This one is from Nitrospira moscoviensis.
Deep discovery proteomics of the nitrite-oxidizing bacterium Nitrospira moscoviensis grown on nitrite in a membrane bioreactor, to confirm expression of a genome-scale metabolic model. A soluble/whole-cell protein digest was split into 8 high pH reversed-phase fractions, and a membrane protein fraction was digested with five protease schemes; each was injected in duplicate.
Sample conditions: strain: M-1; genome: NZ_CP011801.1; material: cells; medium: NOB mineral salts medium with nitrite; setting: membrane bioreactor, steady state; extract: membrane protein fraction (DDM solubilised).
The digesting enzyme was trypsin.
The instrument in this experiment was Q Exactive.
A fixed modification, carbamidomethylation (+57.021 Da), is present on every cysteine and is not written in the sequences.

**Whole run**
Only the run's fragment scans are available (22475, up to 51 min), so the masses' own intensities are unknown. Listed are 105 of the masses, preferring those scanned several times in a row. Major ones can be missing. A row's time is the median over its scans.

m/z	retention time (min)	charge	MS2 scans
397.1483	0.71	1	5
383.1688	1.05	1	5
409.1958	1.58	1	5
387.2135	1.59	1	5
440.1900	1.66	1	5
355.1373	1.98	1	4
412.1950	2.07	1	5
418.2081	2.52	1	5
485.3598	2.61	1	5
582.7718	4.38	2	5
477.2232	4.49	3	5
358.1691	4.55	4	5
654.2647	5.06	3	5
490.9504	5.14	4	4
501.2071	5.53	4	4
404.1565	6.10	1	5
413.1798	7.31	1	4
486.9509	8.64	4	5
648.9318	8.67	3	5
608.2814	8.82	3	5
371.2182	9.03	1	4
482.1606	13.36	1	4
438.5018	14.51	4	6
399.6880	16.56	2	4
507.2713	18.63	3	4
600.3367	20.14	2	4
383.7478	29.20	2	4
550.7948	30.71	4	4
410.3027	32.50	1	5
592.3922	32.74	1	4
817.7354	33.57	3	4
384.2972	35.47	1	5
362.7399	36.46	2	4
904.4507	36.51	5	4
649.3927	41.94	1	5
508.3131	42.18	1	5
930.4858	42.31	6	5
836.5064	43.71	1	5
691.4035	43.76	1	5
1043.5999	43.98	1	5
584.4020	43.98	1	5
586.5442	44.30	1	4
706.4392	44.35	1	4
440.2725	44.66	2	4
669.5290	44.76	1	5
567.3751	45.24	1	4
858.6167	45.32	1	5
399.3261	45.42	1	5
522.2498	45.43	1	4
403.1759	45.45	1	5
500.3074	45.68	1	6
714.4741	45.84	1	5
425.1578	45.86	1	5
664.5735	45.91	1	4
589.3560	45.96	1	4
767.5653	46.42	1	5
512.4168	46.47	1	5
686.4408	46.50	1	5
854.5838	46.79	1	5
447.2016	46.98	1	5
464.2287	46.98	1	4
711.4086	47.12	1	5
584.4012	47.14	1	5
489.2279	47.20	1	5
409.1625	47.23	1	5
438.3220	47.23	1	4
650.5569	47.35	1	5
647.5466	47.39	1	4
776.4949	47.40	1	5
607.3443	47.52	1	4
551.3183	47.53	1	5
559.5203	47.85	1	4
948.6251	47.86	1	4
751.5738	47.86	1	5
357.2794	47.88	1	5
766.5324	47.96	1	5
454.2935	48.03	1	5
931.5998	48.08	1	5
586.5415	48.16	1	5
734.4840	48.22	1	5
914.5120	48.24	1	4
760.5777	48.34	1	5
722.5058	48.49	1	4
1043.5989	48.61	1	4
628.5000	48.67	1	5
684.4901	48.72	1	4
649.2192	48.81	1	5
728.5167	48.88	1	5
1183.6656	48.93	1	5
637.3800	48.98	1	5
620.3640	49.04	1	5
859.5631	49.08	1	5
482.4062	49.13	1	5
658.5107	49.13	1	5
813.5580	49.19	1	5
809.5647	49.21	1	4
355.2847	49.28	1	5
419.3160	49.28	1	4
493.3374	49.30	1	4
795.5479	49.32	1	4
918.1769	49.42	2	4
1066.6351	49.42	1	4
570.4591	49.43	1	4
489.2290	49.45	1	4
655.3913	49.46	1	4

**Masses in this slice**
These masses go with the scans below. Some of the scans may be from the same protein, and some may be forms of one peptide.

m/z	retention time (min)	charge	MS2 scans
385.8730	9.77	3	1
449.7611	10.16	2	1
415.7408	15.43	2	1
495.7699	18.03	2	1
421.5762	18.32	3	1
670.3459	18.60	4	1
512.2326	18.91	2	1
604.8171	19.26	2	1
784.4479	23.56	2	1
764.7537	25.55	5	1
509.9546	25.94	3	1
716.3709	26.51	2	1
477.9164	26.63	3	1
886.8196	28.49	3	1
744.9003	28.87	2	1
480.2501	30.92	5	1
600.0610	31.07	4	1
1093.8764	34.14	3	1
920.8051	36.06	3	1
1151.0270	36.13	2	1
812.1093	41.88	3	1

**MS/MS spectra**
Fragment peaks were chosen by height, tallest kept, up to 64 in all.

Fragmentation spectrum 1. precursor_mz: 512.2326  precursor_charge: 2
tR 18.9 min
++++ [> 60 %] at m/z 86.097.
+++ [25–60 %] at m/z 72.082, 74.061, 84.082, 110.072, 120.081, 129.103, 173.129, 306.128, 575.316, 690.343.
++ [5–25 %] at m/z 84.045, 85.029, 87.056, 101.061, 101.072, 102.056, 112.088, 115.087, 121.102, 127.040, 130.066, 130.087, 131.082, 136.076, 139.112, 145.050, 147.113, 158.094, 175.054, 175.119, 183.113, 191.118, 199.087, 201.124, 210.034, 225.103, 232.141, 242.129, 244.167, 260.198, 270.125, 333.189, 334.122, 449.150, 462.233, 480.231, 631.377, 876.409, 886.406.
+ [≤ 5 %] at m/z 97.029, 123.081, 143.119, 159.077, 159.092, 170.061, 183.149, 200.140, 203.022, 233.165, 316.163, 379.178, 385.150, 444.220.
Labelled peaks: 86.097 (imm L/I), 690.343 (y6), 575.316 (y5), 74.061 (imm T), 306.128 (a2), 175.119 (y1), 333.189 (y3), 462.233 (y4), 84.045 (imm E-H2O), 102.056 (imm E), 158.094 (y1-NH3), 449.150 (b3), 334.122 (b2), 232.141 (y2), 480.231 (precursor-CH4SO^2+), 112.088 (imm R-NH3), 270.125 (b2-CH4SO), 444.220 (y4-H2O), 316.163 (y3-NH3), 385.150 (b3-CH4SO), 159.092 (imm W)
Best match: M[Oxidation]WDIETGR
Estimated confidence: high
Protein: Uncharacterized protein (NITMOv2_3628, A0A0K2GGD6)

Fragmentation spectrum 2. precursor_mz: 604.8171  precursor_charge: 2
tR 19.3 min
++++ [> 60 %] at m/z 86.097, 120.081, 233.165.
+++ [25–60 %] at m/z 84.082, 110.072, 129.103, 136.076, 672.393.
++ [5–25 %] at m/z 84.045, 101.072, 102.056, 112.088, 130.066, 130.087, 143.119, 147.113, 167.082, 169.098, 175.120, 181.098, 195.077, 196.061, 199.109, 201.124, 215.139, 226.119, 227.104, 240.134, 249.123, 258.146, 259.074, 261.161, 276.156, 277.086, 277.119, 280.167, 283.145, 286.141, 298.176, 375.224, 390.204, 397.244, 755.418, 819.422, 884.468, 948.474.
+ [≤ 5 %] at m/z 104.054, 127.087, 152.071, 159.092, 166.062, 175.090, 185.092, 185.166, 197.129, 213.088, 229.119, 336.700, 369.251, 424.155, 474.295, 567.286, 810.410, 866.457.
Labelled peaks: 86.097 (imm L/I), 120.081 (imm F), 233.165 (a2), 129.103 (y1-H2O), 672.393 (y6), 84.082 (imm K-NH3), 147.113 (y1), 261.161 (b2), 130.087 (y1-NH3), 375.224 (y3), 84.045 (imm E-H2O), 102.056 (imm E), 258.146 (y2-H2O), 201.124 (internal TV), 298.176 (internal PTV), 277.119 (internal FE), 276.156 (y2), 277.086 (internal EM[Oxidation]), 259.074 (internal EM[Oxidation]-H2O), 280.167 (internal PTV-H2O), 390.204 (b3), 397.244 (internal PTVV), 948.474 (y8), 249.123 (internal FE-CO), 199.109 (internal PT), 181.098 (internal PT-H2O), 474.295 (y4), 424.155 (internal FEM[Oxidation]), 336.700 (y6^2+), 229.119 (internal VE), 104.054 (imm M)
Best match: LFEM[Oxidation]PTVVEK
Estimated confidence: high
Protein: Uncharacterized protein (NITMOv2_3628, A0A0K2GGD6)

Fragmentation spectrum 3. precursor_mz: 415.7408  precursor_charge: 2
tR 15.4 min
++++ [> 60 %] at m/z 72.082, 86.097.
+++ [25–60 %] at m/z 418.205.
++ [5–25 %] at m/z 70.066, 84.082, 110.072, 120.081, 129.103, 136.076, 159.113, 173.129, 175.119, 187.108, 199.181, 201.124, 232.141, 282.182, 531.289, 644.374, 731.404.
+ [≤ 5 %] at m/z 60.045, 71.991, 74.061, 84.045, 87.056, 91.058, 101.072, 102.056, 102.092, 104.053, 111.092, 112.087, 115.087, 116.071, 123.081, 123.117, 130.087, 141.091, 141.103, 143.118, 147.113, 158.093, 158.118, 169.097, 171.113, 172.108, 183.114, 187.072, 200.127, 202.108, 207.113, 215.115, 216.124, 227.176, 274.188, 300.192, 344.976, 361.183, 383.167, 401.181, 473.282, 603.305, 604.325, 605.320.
Labelled peaks: 86.097 (imm L/I), 72.082 (imm V), 418.205 (y4), 531.289 (y5), 232.141 (y2), 199.181 (internal LL-CO), 159.113 (a2), 187.108 (b2), 282.182 (b3-H2O), 175.119 (y1), 644.374 (y6), 173.129 (internal SL-CO), 731.404 (y7), 201.124 (internal SL), 227.176 (internal LL), 158.093 (y1-NH3), 215.115 (y2-NH3), 112.087 (imm R-NH3), 169.097 (b2-H2O), 401.181 (y4-NH3), 183.114 (internal SL-H2O), 171.113 (internal LG), 84.045 (imm E-H2O), 361.183 (y3), 300.192 (b3), 187.072 (internal GE), 143.118 (internal LG-CO), 102.056 (imm E), 60.045 (imm S)
Best match: VSLLGEGR
Estimated confidence: high
Protein: Adenosylhomocysteinase (ahcY, A0A0K2G8F8)

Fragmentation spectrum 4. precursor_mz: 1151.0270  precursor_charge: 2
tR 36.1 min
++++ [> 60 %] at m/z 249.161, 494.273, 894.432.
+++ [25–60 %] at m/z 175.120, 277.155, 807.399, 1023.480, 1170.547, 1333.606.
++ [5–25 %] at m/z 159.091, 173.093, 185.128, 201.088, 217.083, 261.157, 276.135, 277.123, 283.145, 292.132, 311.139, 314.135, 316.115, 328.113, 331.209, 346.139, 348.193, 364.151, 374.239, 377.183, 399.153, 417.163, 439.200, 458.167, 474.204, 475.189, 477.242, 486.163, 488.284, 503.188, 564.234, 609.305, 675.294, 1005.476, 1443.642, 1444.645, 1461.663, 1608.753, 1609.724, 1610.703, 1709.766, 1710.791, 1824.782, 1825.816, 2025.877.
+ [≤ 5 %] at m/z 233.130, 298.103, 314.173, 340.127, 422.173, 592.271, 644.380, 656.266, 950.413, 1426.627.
Labelled peaks: 494.273 (y4), 249.161 (a2), 894.432 (y8), 1333.606 (y11), 1170.547 (y10), 277.155 (b2), 807.399 (y7), 175.120 (y1), 1023.480 (y9), 1461.663 (y12), 1444.645 (y12-NH3), 1608.753 (y13), 201.088 (internal AE), 331.209 (y3), 276.135 (internal FQ), 348.193 (b3), 316.115 (internal AED), 417.163 (internal AEDT), 1443.642 (y12-H2O), 1709.766 (y14), 477.242 (b4), 1005.476 (y9-H2O), 311.139 (internal YF), 217.083 (internal DT), 1824.782 (y15), 185.128 (internal IA), 346.139 (internal DTF-H2O), 439.200 (internal FQY), 314.135 (internal ESP), 173.093 (internal AE-CO), 377.183 (internal TFQ), 609.305 (y5), 364.151 (internal DTF), 283.145 (internal YF-CO), 675.294 (b6-H2O), 292.132 (internal QY), 298.103 (internal AED-H2O), 592.271 (b5), 950.413 (b8-H2O), 314.173 (internal IAE)
Best match: YIAEDTFQYFESPTDYGVR
Estimated confidence: high
Protein: Uncharacterized protein (NITMOv2_3515, A0A0K2GH28)

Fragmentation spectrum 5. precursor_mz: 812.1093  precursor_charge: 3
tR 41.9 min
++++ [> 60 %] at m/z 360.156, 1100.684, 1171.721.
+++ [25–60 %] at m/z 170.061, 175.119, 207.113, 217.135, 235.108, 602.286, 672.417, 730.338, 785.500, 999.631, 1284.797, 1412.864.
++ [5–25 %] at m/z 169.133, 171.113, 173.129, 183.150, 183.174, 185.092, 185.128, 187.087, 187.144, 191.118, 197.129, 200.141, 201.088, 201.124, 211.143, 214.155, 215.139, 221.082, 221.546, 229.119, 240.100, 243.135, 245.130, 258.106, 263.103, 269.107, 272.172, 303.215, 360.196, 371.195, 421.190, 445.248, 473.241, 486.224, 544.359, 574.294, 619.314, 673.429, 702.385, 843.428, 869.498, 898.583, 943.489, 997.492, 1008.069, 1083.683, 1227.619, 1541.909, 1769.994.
Labelled peaks: 1171.721 (y10), 360.156 (internal PFD), 1100.684 (y9), 175.119 (y1), 785.500 (y6), 207.113 (a2), 235.108 (b2), 672.417 (y5), 217.135 (internal PF-CO), 999.631 (y8), 1284.797 (y11), 730.338 (internal PFDLEQ), 1412.864 (y12), 602.286 (internal PFDLE), 201.124 (internal DL-CO), 898.583 (y7), 473.241 (internal PFDL), 245.130 (internal PF), 371.195 (internal LEQ), 197.129 (internal TL-H2O), 1541.909 (y13), 229.119 (internal DL), 544.359 (y4), 187.144 (internal TL-CO), 303.215 (y2), 421.190 (b3), 243.135 (internal LE), 486.224 (internal DLEQ), 215.139 (internal TL), 200.141 (y3-NH3^2+), 263.103 (internal FD), 185.128 (internal IA)
Best match: YAWPFDLEQIATTLLQQLKR
Estimated confidence: high
Protein: Sirohydrochlorin cobaltochelatase (NITMOv2_0146, A0A0K2G6I7)

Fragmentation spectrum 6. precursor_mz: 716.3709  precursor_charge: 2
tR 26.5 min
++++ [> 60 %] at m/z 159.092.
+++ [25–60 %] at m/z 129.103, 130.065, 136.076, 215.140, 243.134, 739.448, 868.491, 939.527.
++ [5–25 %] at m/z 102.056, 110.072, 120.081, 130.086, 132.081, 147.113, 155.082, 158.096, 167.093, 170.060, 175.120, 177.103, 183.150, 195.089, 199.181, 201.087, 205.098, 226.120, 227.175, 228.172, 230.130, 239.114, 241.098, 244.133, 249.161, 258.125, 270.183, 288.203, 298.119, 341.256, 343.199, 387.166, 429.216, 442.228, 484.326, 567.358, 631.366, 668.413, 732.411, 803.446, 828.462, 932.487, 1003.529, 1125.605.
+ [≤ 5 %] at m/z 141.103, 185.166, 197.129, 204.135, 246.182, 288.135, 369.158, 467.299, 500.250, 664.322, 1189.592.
Labelled peaks: 159.092 (imm W), 215.140 (a2), 243.134 (b2), 939.527 (y9-CH4SO), 868.491 (y8-CH4SO), 739.448 (y7-CH4SO), 484.326 (y4), 175.120 (y1), 932.487 (y8), 1125.605 (y10-CH4SO), 1003.529 (y9), 803.446 (y7), 668.413 (y6-CH4SO), 732.411 (y6), 387.166 (internal EWA), 429.216 (b3), 102.056 (imm E), 631.366 (y5), 288.203 (y2), 467.299 (y4-NH3), 369.158 (internal EWA-H2O), 500.250 (b4), 1189.592 (y10)
Best match: IEWAEATM[Oxidation]PVLR
Estimated confidence: high
Protein: Adenosylhomocysteinase (ahcY, A0A0K2G8F8)

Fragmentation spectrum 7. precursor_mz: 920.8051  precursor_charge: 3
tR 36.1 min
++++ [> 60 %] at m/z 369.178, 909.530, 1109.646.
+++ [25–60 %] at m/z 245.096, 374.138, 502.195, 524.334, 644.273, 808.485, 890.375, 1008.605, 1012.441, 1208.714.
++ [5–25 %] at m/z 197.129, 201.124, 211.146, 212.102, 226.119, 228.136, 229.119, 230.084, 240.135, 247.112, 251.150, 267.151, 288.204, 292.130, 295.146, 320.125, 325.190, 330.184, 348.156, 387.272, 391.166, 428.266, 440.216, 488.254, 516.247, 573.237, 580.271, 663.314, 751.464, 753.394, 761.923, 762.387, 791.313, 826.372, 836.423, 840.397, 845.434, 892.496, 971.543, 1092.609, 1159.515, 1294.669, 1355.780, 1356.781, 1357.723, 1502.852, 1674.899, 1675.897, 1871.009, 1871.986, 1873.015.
Labelled peaks: 909.530 (y8), 1109.646 (y10), 369.178 (internal PVGD), 644.273 (internal PM[Oxidation]EQAA), 808.485 (y7), 1008.605 (y9), 1208.714 (y11), 374.138 (internal PM[Oxidation]E), 245.096 (internal M[Oxidation]P), 502.195 (internal PM[Oxidation]EQ), 890.375 (b8), 524.334 (y4), 1871.009 (y17), 201.124 (internal VT), 1356.781 (y12 M+1), 197.129 (internal PV), 1355.780 (y12), 573.237 (internal PM[Oxidation]EQA), 288.204 (y2), 516.247 (internal PVGDF), 240.135 (internal AAP), 751.464 (y6), 228.136 (internal NI), 247.112 (b2), 387.272 (y3), 251.150 (internal IH), 1092.609 (y10-NH3), 1675.897 (y15 M+1), 320.125 (internal GDF), 295.146 (internal FF), 267.151 (internal FF-CO), 325.190 (internal APVG), 971.543 (y18^2+), 1674.899 (y15), 1502.852 (y13), 892.496 (y8-NH3), 663.314 (internal PVGDFF)
Best match: VM[Oxidation]PM[Oxidation]EQAAPVGDFFVTVTGNIHVIR
Estimated confidence: high
Protein: Adenosylhomocysteinase (ahcY, A0A0K2G8F8)

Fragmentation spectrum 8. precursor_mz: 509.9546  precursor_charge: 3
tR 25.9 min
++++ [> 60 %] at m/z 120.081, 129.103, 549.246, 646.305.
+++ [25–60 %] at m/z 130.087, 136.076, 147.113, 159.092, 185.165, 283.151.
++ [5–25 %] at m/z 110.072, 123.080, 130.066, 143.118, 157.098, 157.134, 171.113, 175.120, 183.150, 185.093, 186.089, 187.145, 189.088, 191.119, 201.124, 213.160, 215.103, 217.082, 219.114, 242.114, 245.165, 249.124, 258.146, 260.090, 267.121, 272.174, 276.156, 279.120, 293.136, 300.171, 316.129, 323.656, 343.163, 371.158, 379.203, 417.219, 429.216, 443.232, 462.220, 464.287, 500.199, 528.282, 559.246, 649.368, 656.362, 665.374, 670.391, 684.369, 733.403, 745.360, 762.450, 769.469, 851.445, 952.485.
Labelled peaks: 646.305 (y6), 129.103 (y1-H2O), 130.087 (y1-NH3), 159.092 (imm W), 147.113 (y1), 323.656 (y6^2+), 769.469 (b6), 130.066 (y2-NH3^2+), 258.146 (y2-H2O), 276.156 (y2), 371.158 (internal PSGE), 500.199 (internal PSGEE), 462.220 (y4), 429.216 (internal IWE), 670.391 (b5), 528.282 (internal IWEV), 242.114 (internal PSG)
Best match: IKIWEVLPSGEEK
Estimated confidence: high
Protein: Uncharacterized protein (NITMOv2_3628, A0A0K2GGD6)

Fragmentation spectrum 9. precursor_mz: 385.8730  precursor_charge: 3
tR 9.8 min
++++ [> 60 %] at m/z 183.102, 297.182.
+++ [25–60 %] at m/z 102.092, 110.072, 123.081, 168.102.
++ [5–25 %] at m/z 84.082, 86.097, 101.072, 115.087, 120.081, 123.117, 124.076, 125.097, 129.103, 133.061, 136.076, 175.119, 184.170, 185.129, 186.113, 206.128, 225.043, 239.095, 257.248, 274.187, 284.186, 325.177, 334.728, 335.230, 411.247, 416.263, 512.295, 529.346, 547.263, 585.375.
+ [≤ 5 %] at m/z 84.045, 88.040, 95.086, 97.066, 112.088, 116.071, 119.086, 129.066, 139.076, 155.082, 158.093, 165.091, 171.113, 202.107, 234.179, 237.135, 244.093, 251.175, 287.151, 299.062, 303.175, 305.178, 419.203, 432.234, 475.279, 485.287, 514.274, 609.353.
Labelled peaks: 110.072 (imm H), 175.119 (y1), 120.081 (imm F), 547.263 (b5), 101.072 (a2), 411.247 (y3), 512.295 (y4), 274.187 (y2), 206.128 (y3^2+), 419.203 (internal FRD), 129.066 (b2), 609.353 (y5), 514.274 (y8^2+), 432.234 (b4), 112.088 (imm R-NH3), 305.178 (y5^2+), 88.040 (imm D), 158.093 (y1-NH3)
Best match: GAFRDPTHVR
Estimated confidence: high
Protein: Uncharacterized protein (NITMOv2_3515, A0A0K2GH28)

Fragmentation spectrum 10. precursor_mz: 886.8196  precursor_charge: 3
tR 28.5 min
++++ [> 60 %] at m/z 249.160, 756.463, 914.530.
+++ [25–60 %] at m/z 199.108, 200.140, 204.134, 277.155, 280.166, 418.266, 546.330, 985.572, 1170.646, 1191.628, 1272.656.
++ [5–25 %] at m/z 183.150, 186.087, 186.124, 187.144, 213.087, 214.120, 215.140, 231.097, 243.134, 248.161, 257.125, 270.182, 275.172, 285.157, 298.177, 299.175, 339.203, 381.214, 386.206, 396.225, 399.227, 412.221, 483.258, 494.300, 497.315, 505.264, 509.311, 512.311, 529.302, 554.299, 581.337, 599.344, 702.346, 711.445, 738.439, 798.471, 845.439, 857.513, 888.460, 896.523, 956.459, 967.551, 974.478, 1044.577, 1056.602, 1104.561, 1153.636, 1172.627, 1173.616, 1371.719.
Labelled peaks: 756.463 (y7), 914.530 (y9), 249.160 (b5^2+), 985.572 (y10), 418.266 (y4), 1170.646 (y12), 199.108 (internal PT), 1191.628 (b11), 280.166 (b3-NH3), 546.330 (y5), 200.140 (b2), 1056.602 (y11), 339.203 (internal PLQ), 483.258 (internal PTVNA), 412.221 (internal PTVN), 215.140 (internal TL), 248.161 (y2), 186.087 (internal NA), 1173.616 (b11-H2O), 857.513 (y8), 896.523 (y9-H2O), 298.177 (internal PTV), 529.302 (y5-NH3), 1172.627 (y23-H2O^2+), 381.214 (b4-NH3), 967.551 (y10-H2O), 396.225 (internal PLQG), 399.227 (internal PTVT), 711.445 (b7), 1044.577 (b10-H2O), 599.344 (internal PTVTLS), 257.125 (internal NAA), 509.311 (internal PLQGL), 285.157 (internal VNA), 214.120 (internal VN), 798.471 (b8), 187.144 (internal TL-CO), 213.087 (internal TE-H2O), 738.439 (y7-H2O), 186.124 (internal VN-CO), 1371.719 (b13-H2O), 386.206 (internal TVNA), 497.315 (b5), 512.311 (internal PTVTL), 581.337 (b6-NH3), 1153.636 (y12-NH3), 231.097 (internal TE)
Best match: AKPTVTLSYTEPTVNAAGTPLQGLTK
Estimated confidence: high
Protein: Uncharacterized protein (NITMOv2_4307, A0A0K2GI88)

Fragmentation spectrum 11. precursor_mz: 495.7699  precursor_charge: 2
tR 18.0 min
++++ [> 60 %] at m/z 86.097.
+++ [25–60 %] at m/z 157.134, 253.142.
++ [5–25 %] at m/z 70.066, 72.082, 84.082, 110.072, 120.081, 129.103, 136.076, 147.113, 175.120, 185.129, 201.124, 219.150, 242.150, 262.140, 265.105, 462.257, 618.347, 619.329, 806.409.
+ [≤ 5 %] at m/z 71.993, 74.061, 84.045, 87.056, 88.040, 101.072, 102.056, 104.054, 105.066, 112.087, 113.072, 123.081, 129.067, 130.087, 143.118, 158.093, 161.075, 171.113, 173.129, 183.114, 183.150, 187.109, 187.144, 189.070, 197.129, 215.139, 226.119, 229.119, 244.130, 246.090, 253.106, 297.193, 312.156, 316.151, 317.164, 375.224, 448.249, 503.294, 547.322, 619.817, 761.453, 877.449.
Labelled peaks: 86.097 (imm L/I), 157.134 (a2), 72.082 (imm V), 185.129 (b2), 129.103 (y1-H2O), 201.124 (internal SI), 242.150 (b3), 84.082 (imm K-NH3), 262.140 (y2), 462.257 (y4), 806.409 (y8), 618.347 (y6), 147.113 (y1), 877.449 (y9), 375.224 (y3), 104.054 (imm M), 244.130 (y2-H2O), 101.072 (internal AG-CO), 130.087 (y1-NH3), 246.090 (internal GMG), 173.129 (internal SI-CO), 189.070 (internal GM), 161.075 (internal GM-CO), 316.151 (internal SID), 129.067 (internal AG), 229.119 (internal ID), 183.114 (internal SI-H2O), 187.109 (internal VS), 88.040 (imm D)
Best match: LAGMGVSIDK
Estimated confidence: high
Protein: Adenosylhomocysteinase (ahcY, A0A0K2G8F8)

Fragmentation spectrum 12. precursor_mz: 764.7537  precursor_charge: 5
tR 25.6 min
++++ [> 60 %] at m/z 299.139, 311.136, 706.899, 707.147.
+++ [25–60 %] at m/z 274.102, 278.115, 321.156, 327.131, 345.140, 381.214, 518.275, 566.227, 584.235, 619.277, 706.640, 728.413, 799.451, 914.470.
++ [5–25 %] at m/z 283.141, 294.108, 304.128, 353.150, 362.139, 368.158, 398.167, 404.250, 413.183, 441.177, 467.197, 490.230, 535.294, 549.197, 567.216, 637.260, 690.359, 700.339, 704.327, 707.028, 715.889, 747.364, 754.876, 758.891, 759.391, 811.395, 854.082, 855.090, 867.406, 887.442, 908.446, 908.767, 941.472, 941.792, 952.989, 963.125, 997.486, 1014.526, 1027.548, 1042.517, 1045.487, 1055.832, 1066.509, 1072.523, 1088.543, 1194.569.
Labelled peaks: 311.136 (b3-NH3), 584.235 (b6-NH3), 799.451 (y7), 278.115 (internal GGY), 381.214 (y3), 518.275 (y4), 914.470 (y8), 274.102 (internal GDT), 728.413 (y6), 345.140 (internal AGDT), 368.158 (b4-NH3), 441.177 (internal GGYY), 759.391 (y14^2+ M+1), 1027.548 (y9), 690.359 (y13^2+), 758.891 (y14^2+)
Best match: QQAGDTAGGYYYASN[Deamidated]RIEMPEHGGTHIDAPIHFSK
Estimated confidence: very low
Alternative assignments: Q[Deamidated]QAGDTAGGYYYASNRIEMPEHGGTHIDAPIHFSK (very low); QQAGDTAGGYYYASNRIEMPEHGGTHIDAPIHFSK picked at isotope +1 (very low)
Protein: Putative cyclase (NITMOv2_2228, A0A0K2GCQ4), if the peptide is right

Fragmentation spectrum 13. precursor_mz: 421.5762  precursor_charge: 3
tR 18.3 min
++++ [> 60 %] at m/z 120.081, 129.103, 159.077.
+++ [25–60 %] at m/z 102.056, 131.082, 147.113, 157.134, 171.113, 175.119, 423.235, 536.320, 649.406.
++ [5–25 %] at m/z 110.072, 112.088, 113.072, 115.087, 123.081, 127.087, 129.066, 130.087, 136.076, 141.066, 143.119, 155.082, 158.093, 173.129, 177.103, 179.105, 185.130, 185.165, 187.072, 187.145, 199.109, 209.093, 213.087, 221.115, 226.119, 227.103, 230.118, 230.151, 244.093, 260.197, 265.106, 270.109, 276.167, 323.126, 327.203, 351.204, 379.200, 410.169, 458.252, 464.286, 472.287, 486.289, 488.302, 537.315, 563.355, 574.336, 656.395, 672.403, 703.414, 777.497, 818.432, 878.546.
Labelled peaks: 159.077 (b2), 120.081 (imm F), 175.119 (y1), 536.320 (y4), 649.406 (y5), 423.235 (y3), 102.056 (imm E), 131.082 (a2), 777.497 (y6), 878.546 (y7), 141.066 (b2-H2O), 327.203 (internal PTK), 276.167 (y2), 488.302 (y8^2+), 270.109 (b3-H2O), 112.088 (imm R-NH3), 158.093 (y1-NH3)
Best match: TGEPTKLLFTR
Estimated confidence: high
Protein: Uncharacterized protein (NITMOv2_3628, A0A0K2GGD6)

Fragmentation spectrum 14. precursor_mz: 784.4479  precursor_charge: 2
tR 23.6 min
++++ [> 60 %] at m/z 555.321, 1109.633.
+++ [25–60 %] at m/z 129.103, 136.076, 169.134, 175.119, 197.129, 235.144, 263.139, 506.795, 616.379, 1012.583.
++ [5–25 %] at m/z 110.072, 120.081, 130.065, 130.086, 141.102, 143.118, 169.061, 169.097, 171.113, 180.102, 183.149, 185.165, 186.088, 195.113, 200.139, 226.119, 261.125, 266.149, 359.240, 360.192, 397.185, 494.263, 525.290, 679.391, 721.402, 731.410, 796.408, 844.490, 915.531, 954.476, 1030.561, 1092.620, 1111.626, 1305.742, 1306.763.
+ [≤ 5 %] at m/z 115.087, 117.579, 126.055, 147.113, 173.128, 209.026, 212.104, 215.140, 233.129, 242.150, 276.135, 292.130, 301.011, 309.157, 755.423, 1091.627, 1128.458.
Labelled peaks: 555.321 (y10^2+), 1109.633 (y10), 169.134 (internal PV-CO), 136.076 (imm Y), 263.139 (b2), 235.144 (a2), 175.119 (y1), 197.129 (internal PV), 506.795 (y9^2+), 1012.583 (y9), 616.379 (y5), 360.192 (b3), 1305.742 (y12), 261.125 (internal YP), 169.097 (internal PA), 731.410 (y6), 915.531 (y8), 359.240 (y3), 494.263 (internal PPAID), 141.102 (internal PA-CO), 844.490 (y7), 1092.620 (y10-NH3), 266.149 (internal PPA), 195.113 (internal PP), 1091.627 (y10-H2O), 233.129 (internal YP-CO)
Best match: VYPVPPAIDKEIAR
Estimated confidence: high
Protein: Adenosylhomocysteinase (ahcY, A0A0K2G8F8)

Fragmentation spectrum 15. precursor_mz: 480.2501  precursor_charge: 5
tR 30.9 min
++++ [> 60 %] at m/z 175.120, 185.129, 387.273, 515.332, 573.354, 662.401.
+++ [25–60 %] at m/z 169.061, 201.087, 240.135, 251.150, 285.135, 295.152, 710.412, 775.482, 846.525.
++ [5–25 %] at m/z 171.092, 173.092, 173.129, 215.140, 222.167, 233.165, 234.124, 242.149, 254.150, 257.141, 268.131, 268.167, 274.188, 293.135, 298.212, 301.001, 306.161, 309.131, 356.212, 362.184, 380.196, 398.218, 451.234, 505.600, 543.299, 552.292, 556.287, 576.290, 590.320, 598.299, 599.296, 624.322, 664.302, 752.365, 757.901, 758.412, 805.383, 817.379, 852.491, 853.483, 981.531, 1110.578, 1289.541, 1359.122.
Labelled peaks: 573.354 (y4), 175.120 (y1), 387.273 (y3), 169.061 (b2-H2O), 710.412 (y5), 757.901 (y13^2+), 451.234 (internal AELH), 274.188 (y2), 981.531 (y8), 362.184 (internal ELH-H2O), 268.131 (b3-H2O), 852.491 (y7), 505.600 (y13^3+), 624.322 (y10^2+), 1110.578 (y9), 380.196 (internal ELH), 398.218 (internal LHF), 268.167 (internal PGL)
Best match: EGVAELHFPGLHEEAAHWLVR
Estimated confidence: high
Protein: Putative cyclase (NITMOv2_2228, A0A0K2GCQ4)

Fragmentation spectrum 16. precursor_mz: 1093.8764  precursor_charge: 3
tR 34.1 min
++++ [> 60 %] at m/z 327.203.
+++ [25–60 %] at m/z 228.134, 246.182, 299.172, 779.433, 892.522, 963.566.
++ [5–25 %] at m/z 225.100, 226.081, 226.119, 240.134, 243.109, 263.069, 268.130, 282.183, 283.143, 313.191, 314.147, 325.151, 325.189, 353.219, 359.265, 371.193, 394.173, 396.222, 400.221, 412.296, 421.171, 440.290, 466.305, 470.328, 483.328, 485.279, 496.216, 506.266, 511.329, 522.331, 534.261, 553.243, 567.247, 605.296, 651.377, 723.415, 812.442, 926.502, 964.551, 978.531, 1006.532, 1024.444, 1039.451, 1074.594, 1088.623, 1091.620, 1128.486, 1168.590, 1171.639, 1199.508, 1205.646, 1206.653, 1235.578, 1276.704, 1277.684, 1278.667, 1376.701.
Labelled peaks: 327.203 (b3), 779.433 (y7), 246.182 (y2), 963.566 (y9), 892.522 (y8), 228.134 (internal NL), 299.172 (internal NLA), 522.331 (y4), 243.109 (internal NQ), 1206.653 (y11 M+1), 651.377 (y5), 1205.646 (y11), 412.296 (a4), 440.290 (b4), 1006.532 (b10), 1074.594 (y10-NH3), 314.147 (internal ANQ), 421.171 (internal GAEY), 359.265 (y3), 371.193 (internal PSSV), 1276.704 (y12), 483.328 (a5), 1376.701 (b14), 511.329 (b5), 812.442 (b8), 313.191 (internal QAL), 263.069 (internal DM[Oxidation]), 1091.620 (y10), 400.221 (internal NLAT)
Best match: LVNLATAEGHPSSVMDM[Oxidation]SFANQALGAEYIVK
Estimated confidence: low
Alternative assignments: LVNLATAEGHPSSVM[Oxidation]DMSFANQALGAEYIVK (low)
Protein: Adenosylhomocysteinase (ahcY, A0A0K2G8F8)

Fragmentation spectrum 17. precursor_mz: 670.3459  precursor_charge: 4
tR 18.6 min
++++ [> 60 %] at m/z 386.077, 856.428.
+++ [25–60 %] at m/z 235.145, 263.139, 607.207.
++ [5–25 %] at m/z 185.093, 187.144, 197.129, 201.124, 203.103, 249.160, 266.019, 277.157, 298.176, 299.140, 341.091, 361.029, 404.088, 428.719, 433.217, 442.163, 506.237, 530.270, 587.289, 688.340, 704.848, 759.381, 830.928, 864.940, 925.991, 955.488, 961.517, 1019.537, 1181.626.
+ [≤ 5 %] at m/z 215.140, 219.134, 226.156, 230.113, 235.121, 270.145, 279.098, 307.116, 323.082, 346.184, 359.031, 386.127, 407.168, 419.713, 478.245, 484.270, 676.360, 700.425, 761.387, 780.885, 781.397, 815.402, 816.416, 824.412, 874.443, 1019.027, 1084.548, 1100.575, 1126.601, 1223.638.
Labelled peaks: 856.428 (y10), 203.103 (b2), 185.093 (b2-H2O), 298.176 (b3-H2O), 688.340 (y8), 587.289 (y7), 530.270 (y6), 759.381 (y9), 442.163 (internal YYD), 428.719 (y10^2+), 961.517 (y21^2+), 955.488 (y11), 1019.537 (y22^2+ M+1), 433.217 (y5), 925.991 (y20^2+), 230.113 (internal AGT), 478.245 (y11^2+), 1084.548 (y12), 816.416 (b25^3+), 419.713 (y10-H2O^2+), 346.184 (y4), 1019.027 (y22^2+), 1100.575 (y23^2+), 270.145 (internal PAT)
Best match: TTIYYDAGTGRVPAKEVPATGPSGGGR
Estimated confidence: high
Protein: Uncharacterized protein (NITMOv2_4307, A0A0K2GI88)

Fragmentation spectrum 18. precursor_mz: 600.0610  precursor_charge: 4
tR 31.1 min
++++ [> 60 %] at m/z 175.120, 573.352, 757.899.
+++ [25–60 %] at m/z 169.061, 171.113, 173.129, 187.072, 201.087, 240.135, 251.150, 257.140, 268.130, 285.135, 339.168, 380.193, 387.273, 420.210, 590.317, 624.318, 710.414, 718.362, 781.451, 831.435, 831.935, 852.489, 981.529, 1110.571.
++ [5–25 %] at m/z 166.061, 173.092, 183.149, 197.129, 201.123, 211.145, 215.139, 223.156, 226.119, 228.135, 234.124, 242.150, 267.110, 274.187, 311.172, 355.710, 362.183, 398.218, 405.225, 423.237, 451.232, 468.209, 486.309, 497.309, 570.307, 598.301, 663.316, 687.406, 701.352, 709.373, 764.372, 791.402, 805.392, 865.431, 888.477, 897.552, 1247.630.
The same neutral mass as scan 15, at another charge and at about the same time. The peaks in common include that scan's y3, y4, y5, y7, y8, y9, y10^2+ and y13^2+.
Labelled peaks: 573.352 (y4), 757.899 (y13^2+), 175.120 (y1), 285.135 (internal HF), 387.273 (y3), 201.087 (internal AE), 268.130 (b3-H2O), 251.150 (internal LH), 981.529 (y8), 339.168 (b4-H2O), 1110.571 (y9), 257.140 (internal HF-CO), 187.072 (b2), 710.414 (y5), 169.061 (b2-H2O), 624.318 (y10^2+), 831.935 (y14^2+ M+1), 852.489 (y7), 718.362 (b7-H2O), 781.451 (y6), 171.113 (internal VA), 831.435 (y14^2+), 380.193 (internal ELH), 398.218 (internal LHF), 865.431 (b8-H2O), 362.183 (internal ELH-H2O), 274.187 (y2), 709.373 (y12^2+), 355.710 (y5^2+), 451.232 (internal AELH), 764.372 (b14-H2O^2+), 267.110 (internal HE), 223.156 (internal LH-CO), 173.092 (internal AE-CO), 1247.630 (y10), 228.135 (internal GVA), 405.225 (internal PGLH), 663.316 (internal PGLHEE), 468.209 (b5-H2O)
Best match: EGVAELHFPGLHEEAAHWLVR
Estimated confidence: high
Protein: Putative cyclase (NITMOv2_2228, A0A0K2GCQ4)

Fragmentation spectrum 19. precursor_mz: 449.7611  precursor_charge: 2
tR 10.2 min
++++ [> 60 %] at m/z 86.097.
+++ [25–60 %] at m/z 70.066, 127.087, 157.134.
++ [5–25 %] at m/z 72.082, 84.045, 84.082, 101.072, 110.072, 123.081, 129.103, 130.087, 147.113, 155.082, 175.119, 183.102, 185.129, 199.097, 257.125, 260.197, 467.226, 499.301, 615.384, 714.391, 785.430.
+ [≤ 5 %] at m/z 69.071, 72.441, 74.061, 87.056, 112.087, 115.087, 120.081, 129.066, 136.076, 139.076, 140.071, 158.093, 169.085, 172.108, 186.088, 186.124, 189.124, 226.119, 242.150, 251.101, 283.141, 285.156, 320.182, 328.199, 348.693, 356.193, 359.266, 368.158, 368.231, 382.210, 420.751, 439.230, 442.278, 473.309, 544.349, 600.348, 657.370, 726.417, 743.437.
Labelled peaks: 86.097 (imm L/I), 70.066 (imm P), 127.087 (internal GP-CO), 157.134 (a2), 101.072 (internal AG-CO), 714.391 (y8), 155.082 (internal GP), 185.129 (b2), 785.430 (y9), 175.119 (y1), 499.301 (y5), 74.061 (imm T), 186.088 (internal AGG), 600.348 (y6), 657.370 (y7), 368.231 (y3-NH3), 112.087 (imm R-NH3), 348.693 (y8-H2O^2+), 158.093 (y1-NH3), 242.150 (b3), 129.066 (internal AG), 382.210 (b5-H2O), 320.182 (y7-H2O^2+), 442.278 (y4), 439.230 (b6-H2O)
Best match: IAGGTGGPLR
Estimated confidence: high
Protein: Putative cyclase (NITMOv2_2228, A0A0K2GCQ4)

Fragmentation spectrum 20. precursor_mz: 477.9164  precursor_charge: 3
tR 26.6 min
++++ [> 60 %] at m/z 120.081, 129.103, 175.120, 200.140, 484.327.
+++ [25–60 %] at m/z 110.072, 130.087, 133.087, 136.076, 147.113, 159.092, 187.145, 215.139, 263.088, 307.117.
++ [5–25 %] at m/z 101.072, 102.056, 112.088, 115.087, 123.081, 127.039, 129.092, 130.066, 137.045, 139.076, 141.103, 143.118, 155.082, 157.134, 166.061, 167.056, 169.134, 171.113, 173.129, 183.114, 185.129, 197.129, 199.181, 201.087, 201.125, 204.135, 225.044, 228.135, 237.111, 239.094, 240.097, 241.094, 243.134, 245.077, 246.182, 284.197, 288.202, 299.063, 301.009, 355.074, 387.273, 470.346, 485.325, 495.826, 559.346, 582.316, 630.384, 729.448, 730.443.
The same neutral mass as scan 6, in a different charge state and at about the same time. Recurring here: scan 6's b2, y1, y2 and y4.
Labelled peaks: 175.120 (y1), 484.327 (y4), 159.092 (imm W), 215.139 (a2), 102.056 (imm E), 243.134 (b2), 112.088 (imm R-NH3), 288.202 (y2), 387.273 (y3)
Best match: IEWAEATM[Oxidation]PVLR
Estimated confidence: fairly high
Protein: Adenosylhomocysteinase (ahcY, A0A0K2G8F8)

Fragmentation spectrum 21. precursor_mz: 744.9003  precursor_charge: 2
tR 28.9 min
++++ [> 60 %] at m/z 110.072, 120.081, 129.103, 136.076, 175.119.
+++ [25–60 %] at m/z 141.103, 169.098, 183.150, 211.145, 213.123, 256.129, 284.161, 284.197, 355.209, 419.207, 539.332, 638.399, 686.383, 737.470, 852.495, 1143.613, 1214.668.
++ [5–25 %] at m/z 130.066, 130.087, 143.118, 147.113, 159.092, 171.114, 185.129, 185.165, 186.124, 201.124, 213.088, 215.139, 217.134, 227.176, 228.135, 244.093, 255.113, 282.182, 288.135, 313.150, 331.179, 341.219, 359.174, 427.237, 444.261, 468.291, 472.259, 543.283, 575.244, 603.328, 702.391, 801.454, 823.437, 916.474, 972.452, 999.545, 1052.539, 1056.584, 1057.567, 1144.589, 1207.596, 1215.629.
Labelled peaks: 120.081 (imm F), 175.119 (y1), 211.145 (b2), 183.150 (a2), 1143.613 (y11-CH4SO), 419.207 (y3), 852.495 (y8-CH4SO), 638.399 (y6-CH4SO), 737.470 (y7-CH4SO), 539.332 (y5-CH4SO), 256.129 (internal PAS), 284.197 (internal VAL), 355.209 (y3-CH4SO), 1056.584 (y10-CH4SO), 702.391 (y6), 282.182 (b3), 575.244 (internal PASGFD), 801.454 (y7), 603.328 (y5), 916.474 (y8), 468.291 (y4-CH4SO), 1207.596 (y11), 313.150 (internal PASG)
Best match: LPASGFDVVALPM[Oxidation]R
Estimated confidence: high
Protein: Putative cyclase (NITMOv2_2228, A0A0K2GCQ4)

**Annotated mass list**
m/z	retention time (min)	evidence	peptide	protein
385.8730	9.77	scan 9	GAFRDPTHVR	Uncharacterized protein (A0A0K2GH28)
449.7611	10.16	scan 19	IAGGTGGPLR	Putative cyclase (A0A0K2GCQ4)
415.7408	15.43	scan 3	VSLLGEGR	ahcY
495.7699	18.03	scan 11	LAGMGVSIDK	ahcY
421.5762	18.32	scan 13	TGEPTKLLFTR	Uncharacterized protein (A0A0K2GGD6)
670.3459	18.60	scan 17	TTIYYDAGTGRVPAKEVPATGPSGGGR	Uncharacterized protein (A0A0K2GI88)
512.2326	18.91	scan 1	M[Oxidation]WDIETGR	Uncharacterized protein (A0A0K2GGD6)
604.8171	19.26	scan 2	LFEM[Oxidation]PTVVEK	Uncharacterized protein (A0A0K2GGD6)
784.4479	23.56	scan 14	VYPVPPAIDKEIAR	ahcY
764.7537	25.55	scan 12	QQAGDTAGGYYYASN[Deamidated]RIEMPEHGGTHIDAPIHFSK (only a guess)	Putative cyclase (A0A0K2GCQ4), if the peptide is right
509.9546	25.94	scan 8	IKIWEVLPSGEEK	Uncharacterized protein (A0A0K2GGD6)
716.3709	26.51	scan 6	IEWAEATM[Oxidation]PVLR	ahcY
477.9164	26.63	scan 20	IEWAEATM[Oxidation]PVLR	ahcY
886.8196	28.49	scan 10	AKPTVTLSYTEPTVNAAGTPLQGLTK	Uncharacterized protein (A0A0K2GI88)
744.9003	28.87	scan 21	LPASGFDVVALPM[Oxidation]R	Putative cyclase (A0A0K2GCQ4)
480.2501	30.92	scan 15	EGVAELHFPGLHEEAAHWLVR	Putative cyclase (A0A0K2GCQ4)
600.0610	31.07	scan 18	EGVAELHFPGLHEEAAHWLVR	Putative cyclase (A0A0K2GCQ4)
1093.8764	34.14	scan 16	LVNLATAEGHPSSVMDM[Oxidation]SFANQALGAEYIVK (site uncertain)	ahcY
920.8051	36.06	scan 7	VM[Oxidation]PM[Oxidation]EQAAPVGDFFVTVTGNIHVIR	ahcY
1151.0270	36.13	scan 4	YIAEDTFQYFESPTDYGVR	Uncharacterized protein (A0A0K2GH28)
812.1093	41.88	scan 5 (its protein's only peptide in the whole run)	YAWPFDLEQIATTLLQQLKR	Sirohydrochlorin cobaltochelatase (A0A0K2G6I7) (rests on one peptide)

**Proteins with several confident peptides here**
- Scans 1, 2, 8 and 13: 4 peptides of Uncharacterized protein (NITMOv2_3628, A0A0K2GGD6). These scans cover residues 73-80, 120-130, 202-214 and 273-282 of its 366 residues.
- Scans 3, 6, 7, 11, 14, 16 and 20: 6 peptides of Adenosylhomocysteinase (ahcY, A0A0K2G8F8). These scans cover residues 18-29, 253-277, 330-368, 377-390 and 393-402 of its 418 residues.
- Scans 4 and 9: 2 peptides of Uncharacterized protein (NITMOv2_3515, A0A0K2GH28). These scans cover residues 130-158 of its 206 residues.
- Scans 10 and 17: 2 peptides of Uncharacterized protein (NITMOv2_4307, A0A0K2GI88). These scans cover residues 80-132 of its 167 residues.
- Scans 15, 18, 19 and 21: 3 peptides of Putative cyclase (NITMOv2_2228, A0A0K2GCQ4). These scans cover residues 180-200 and 245-268 of its 276 residues. Scan 12 may belong here too.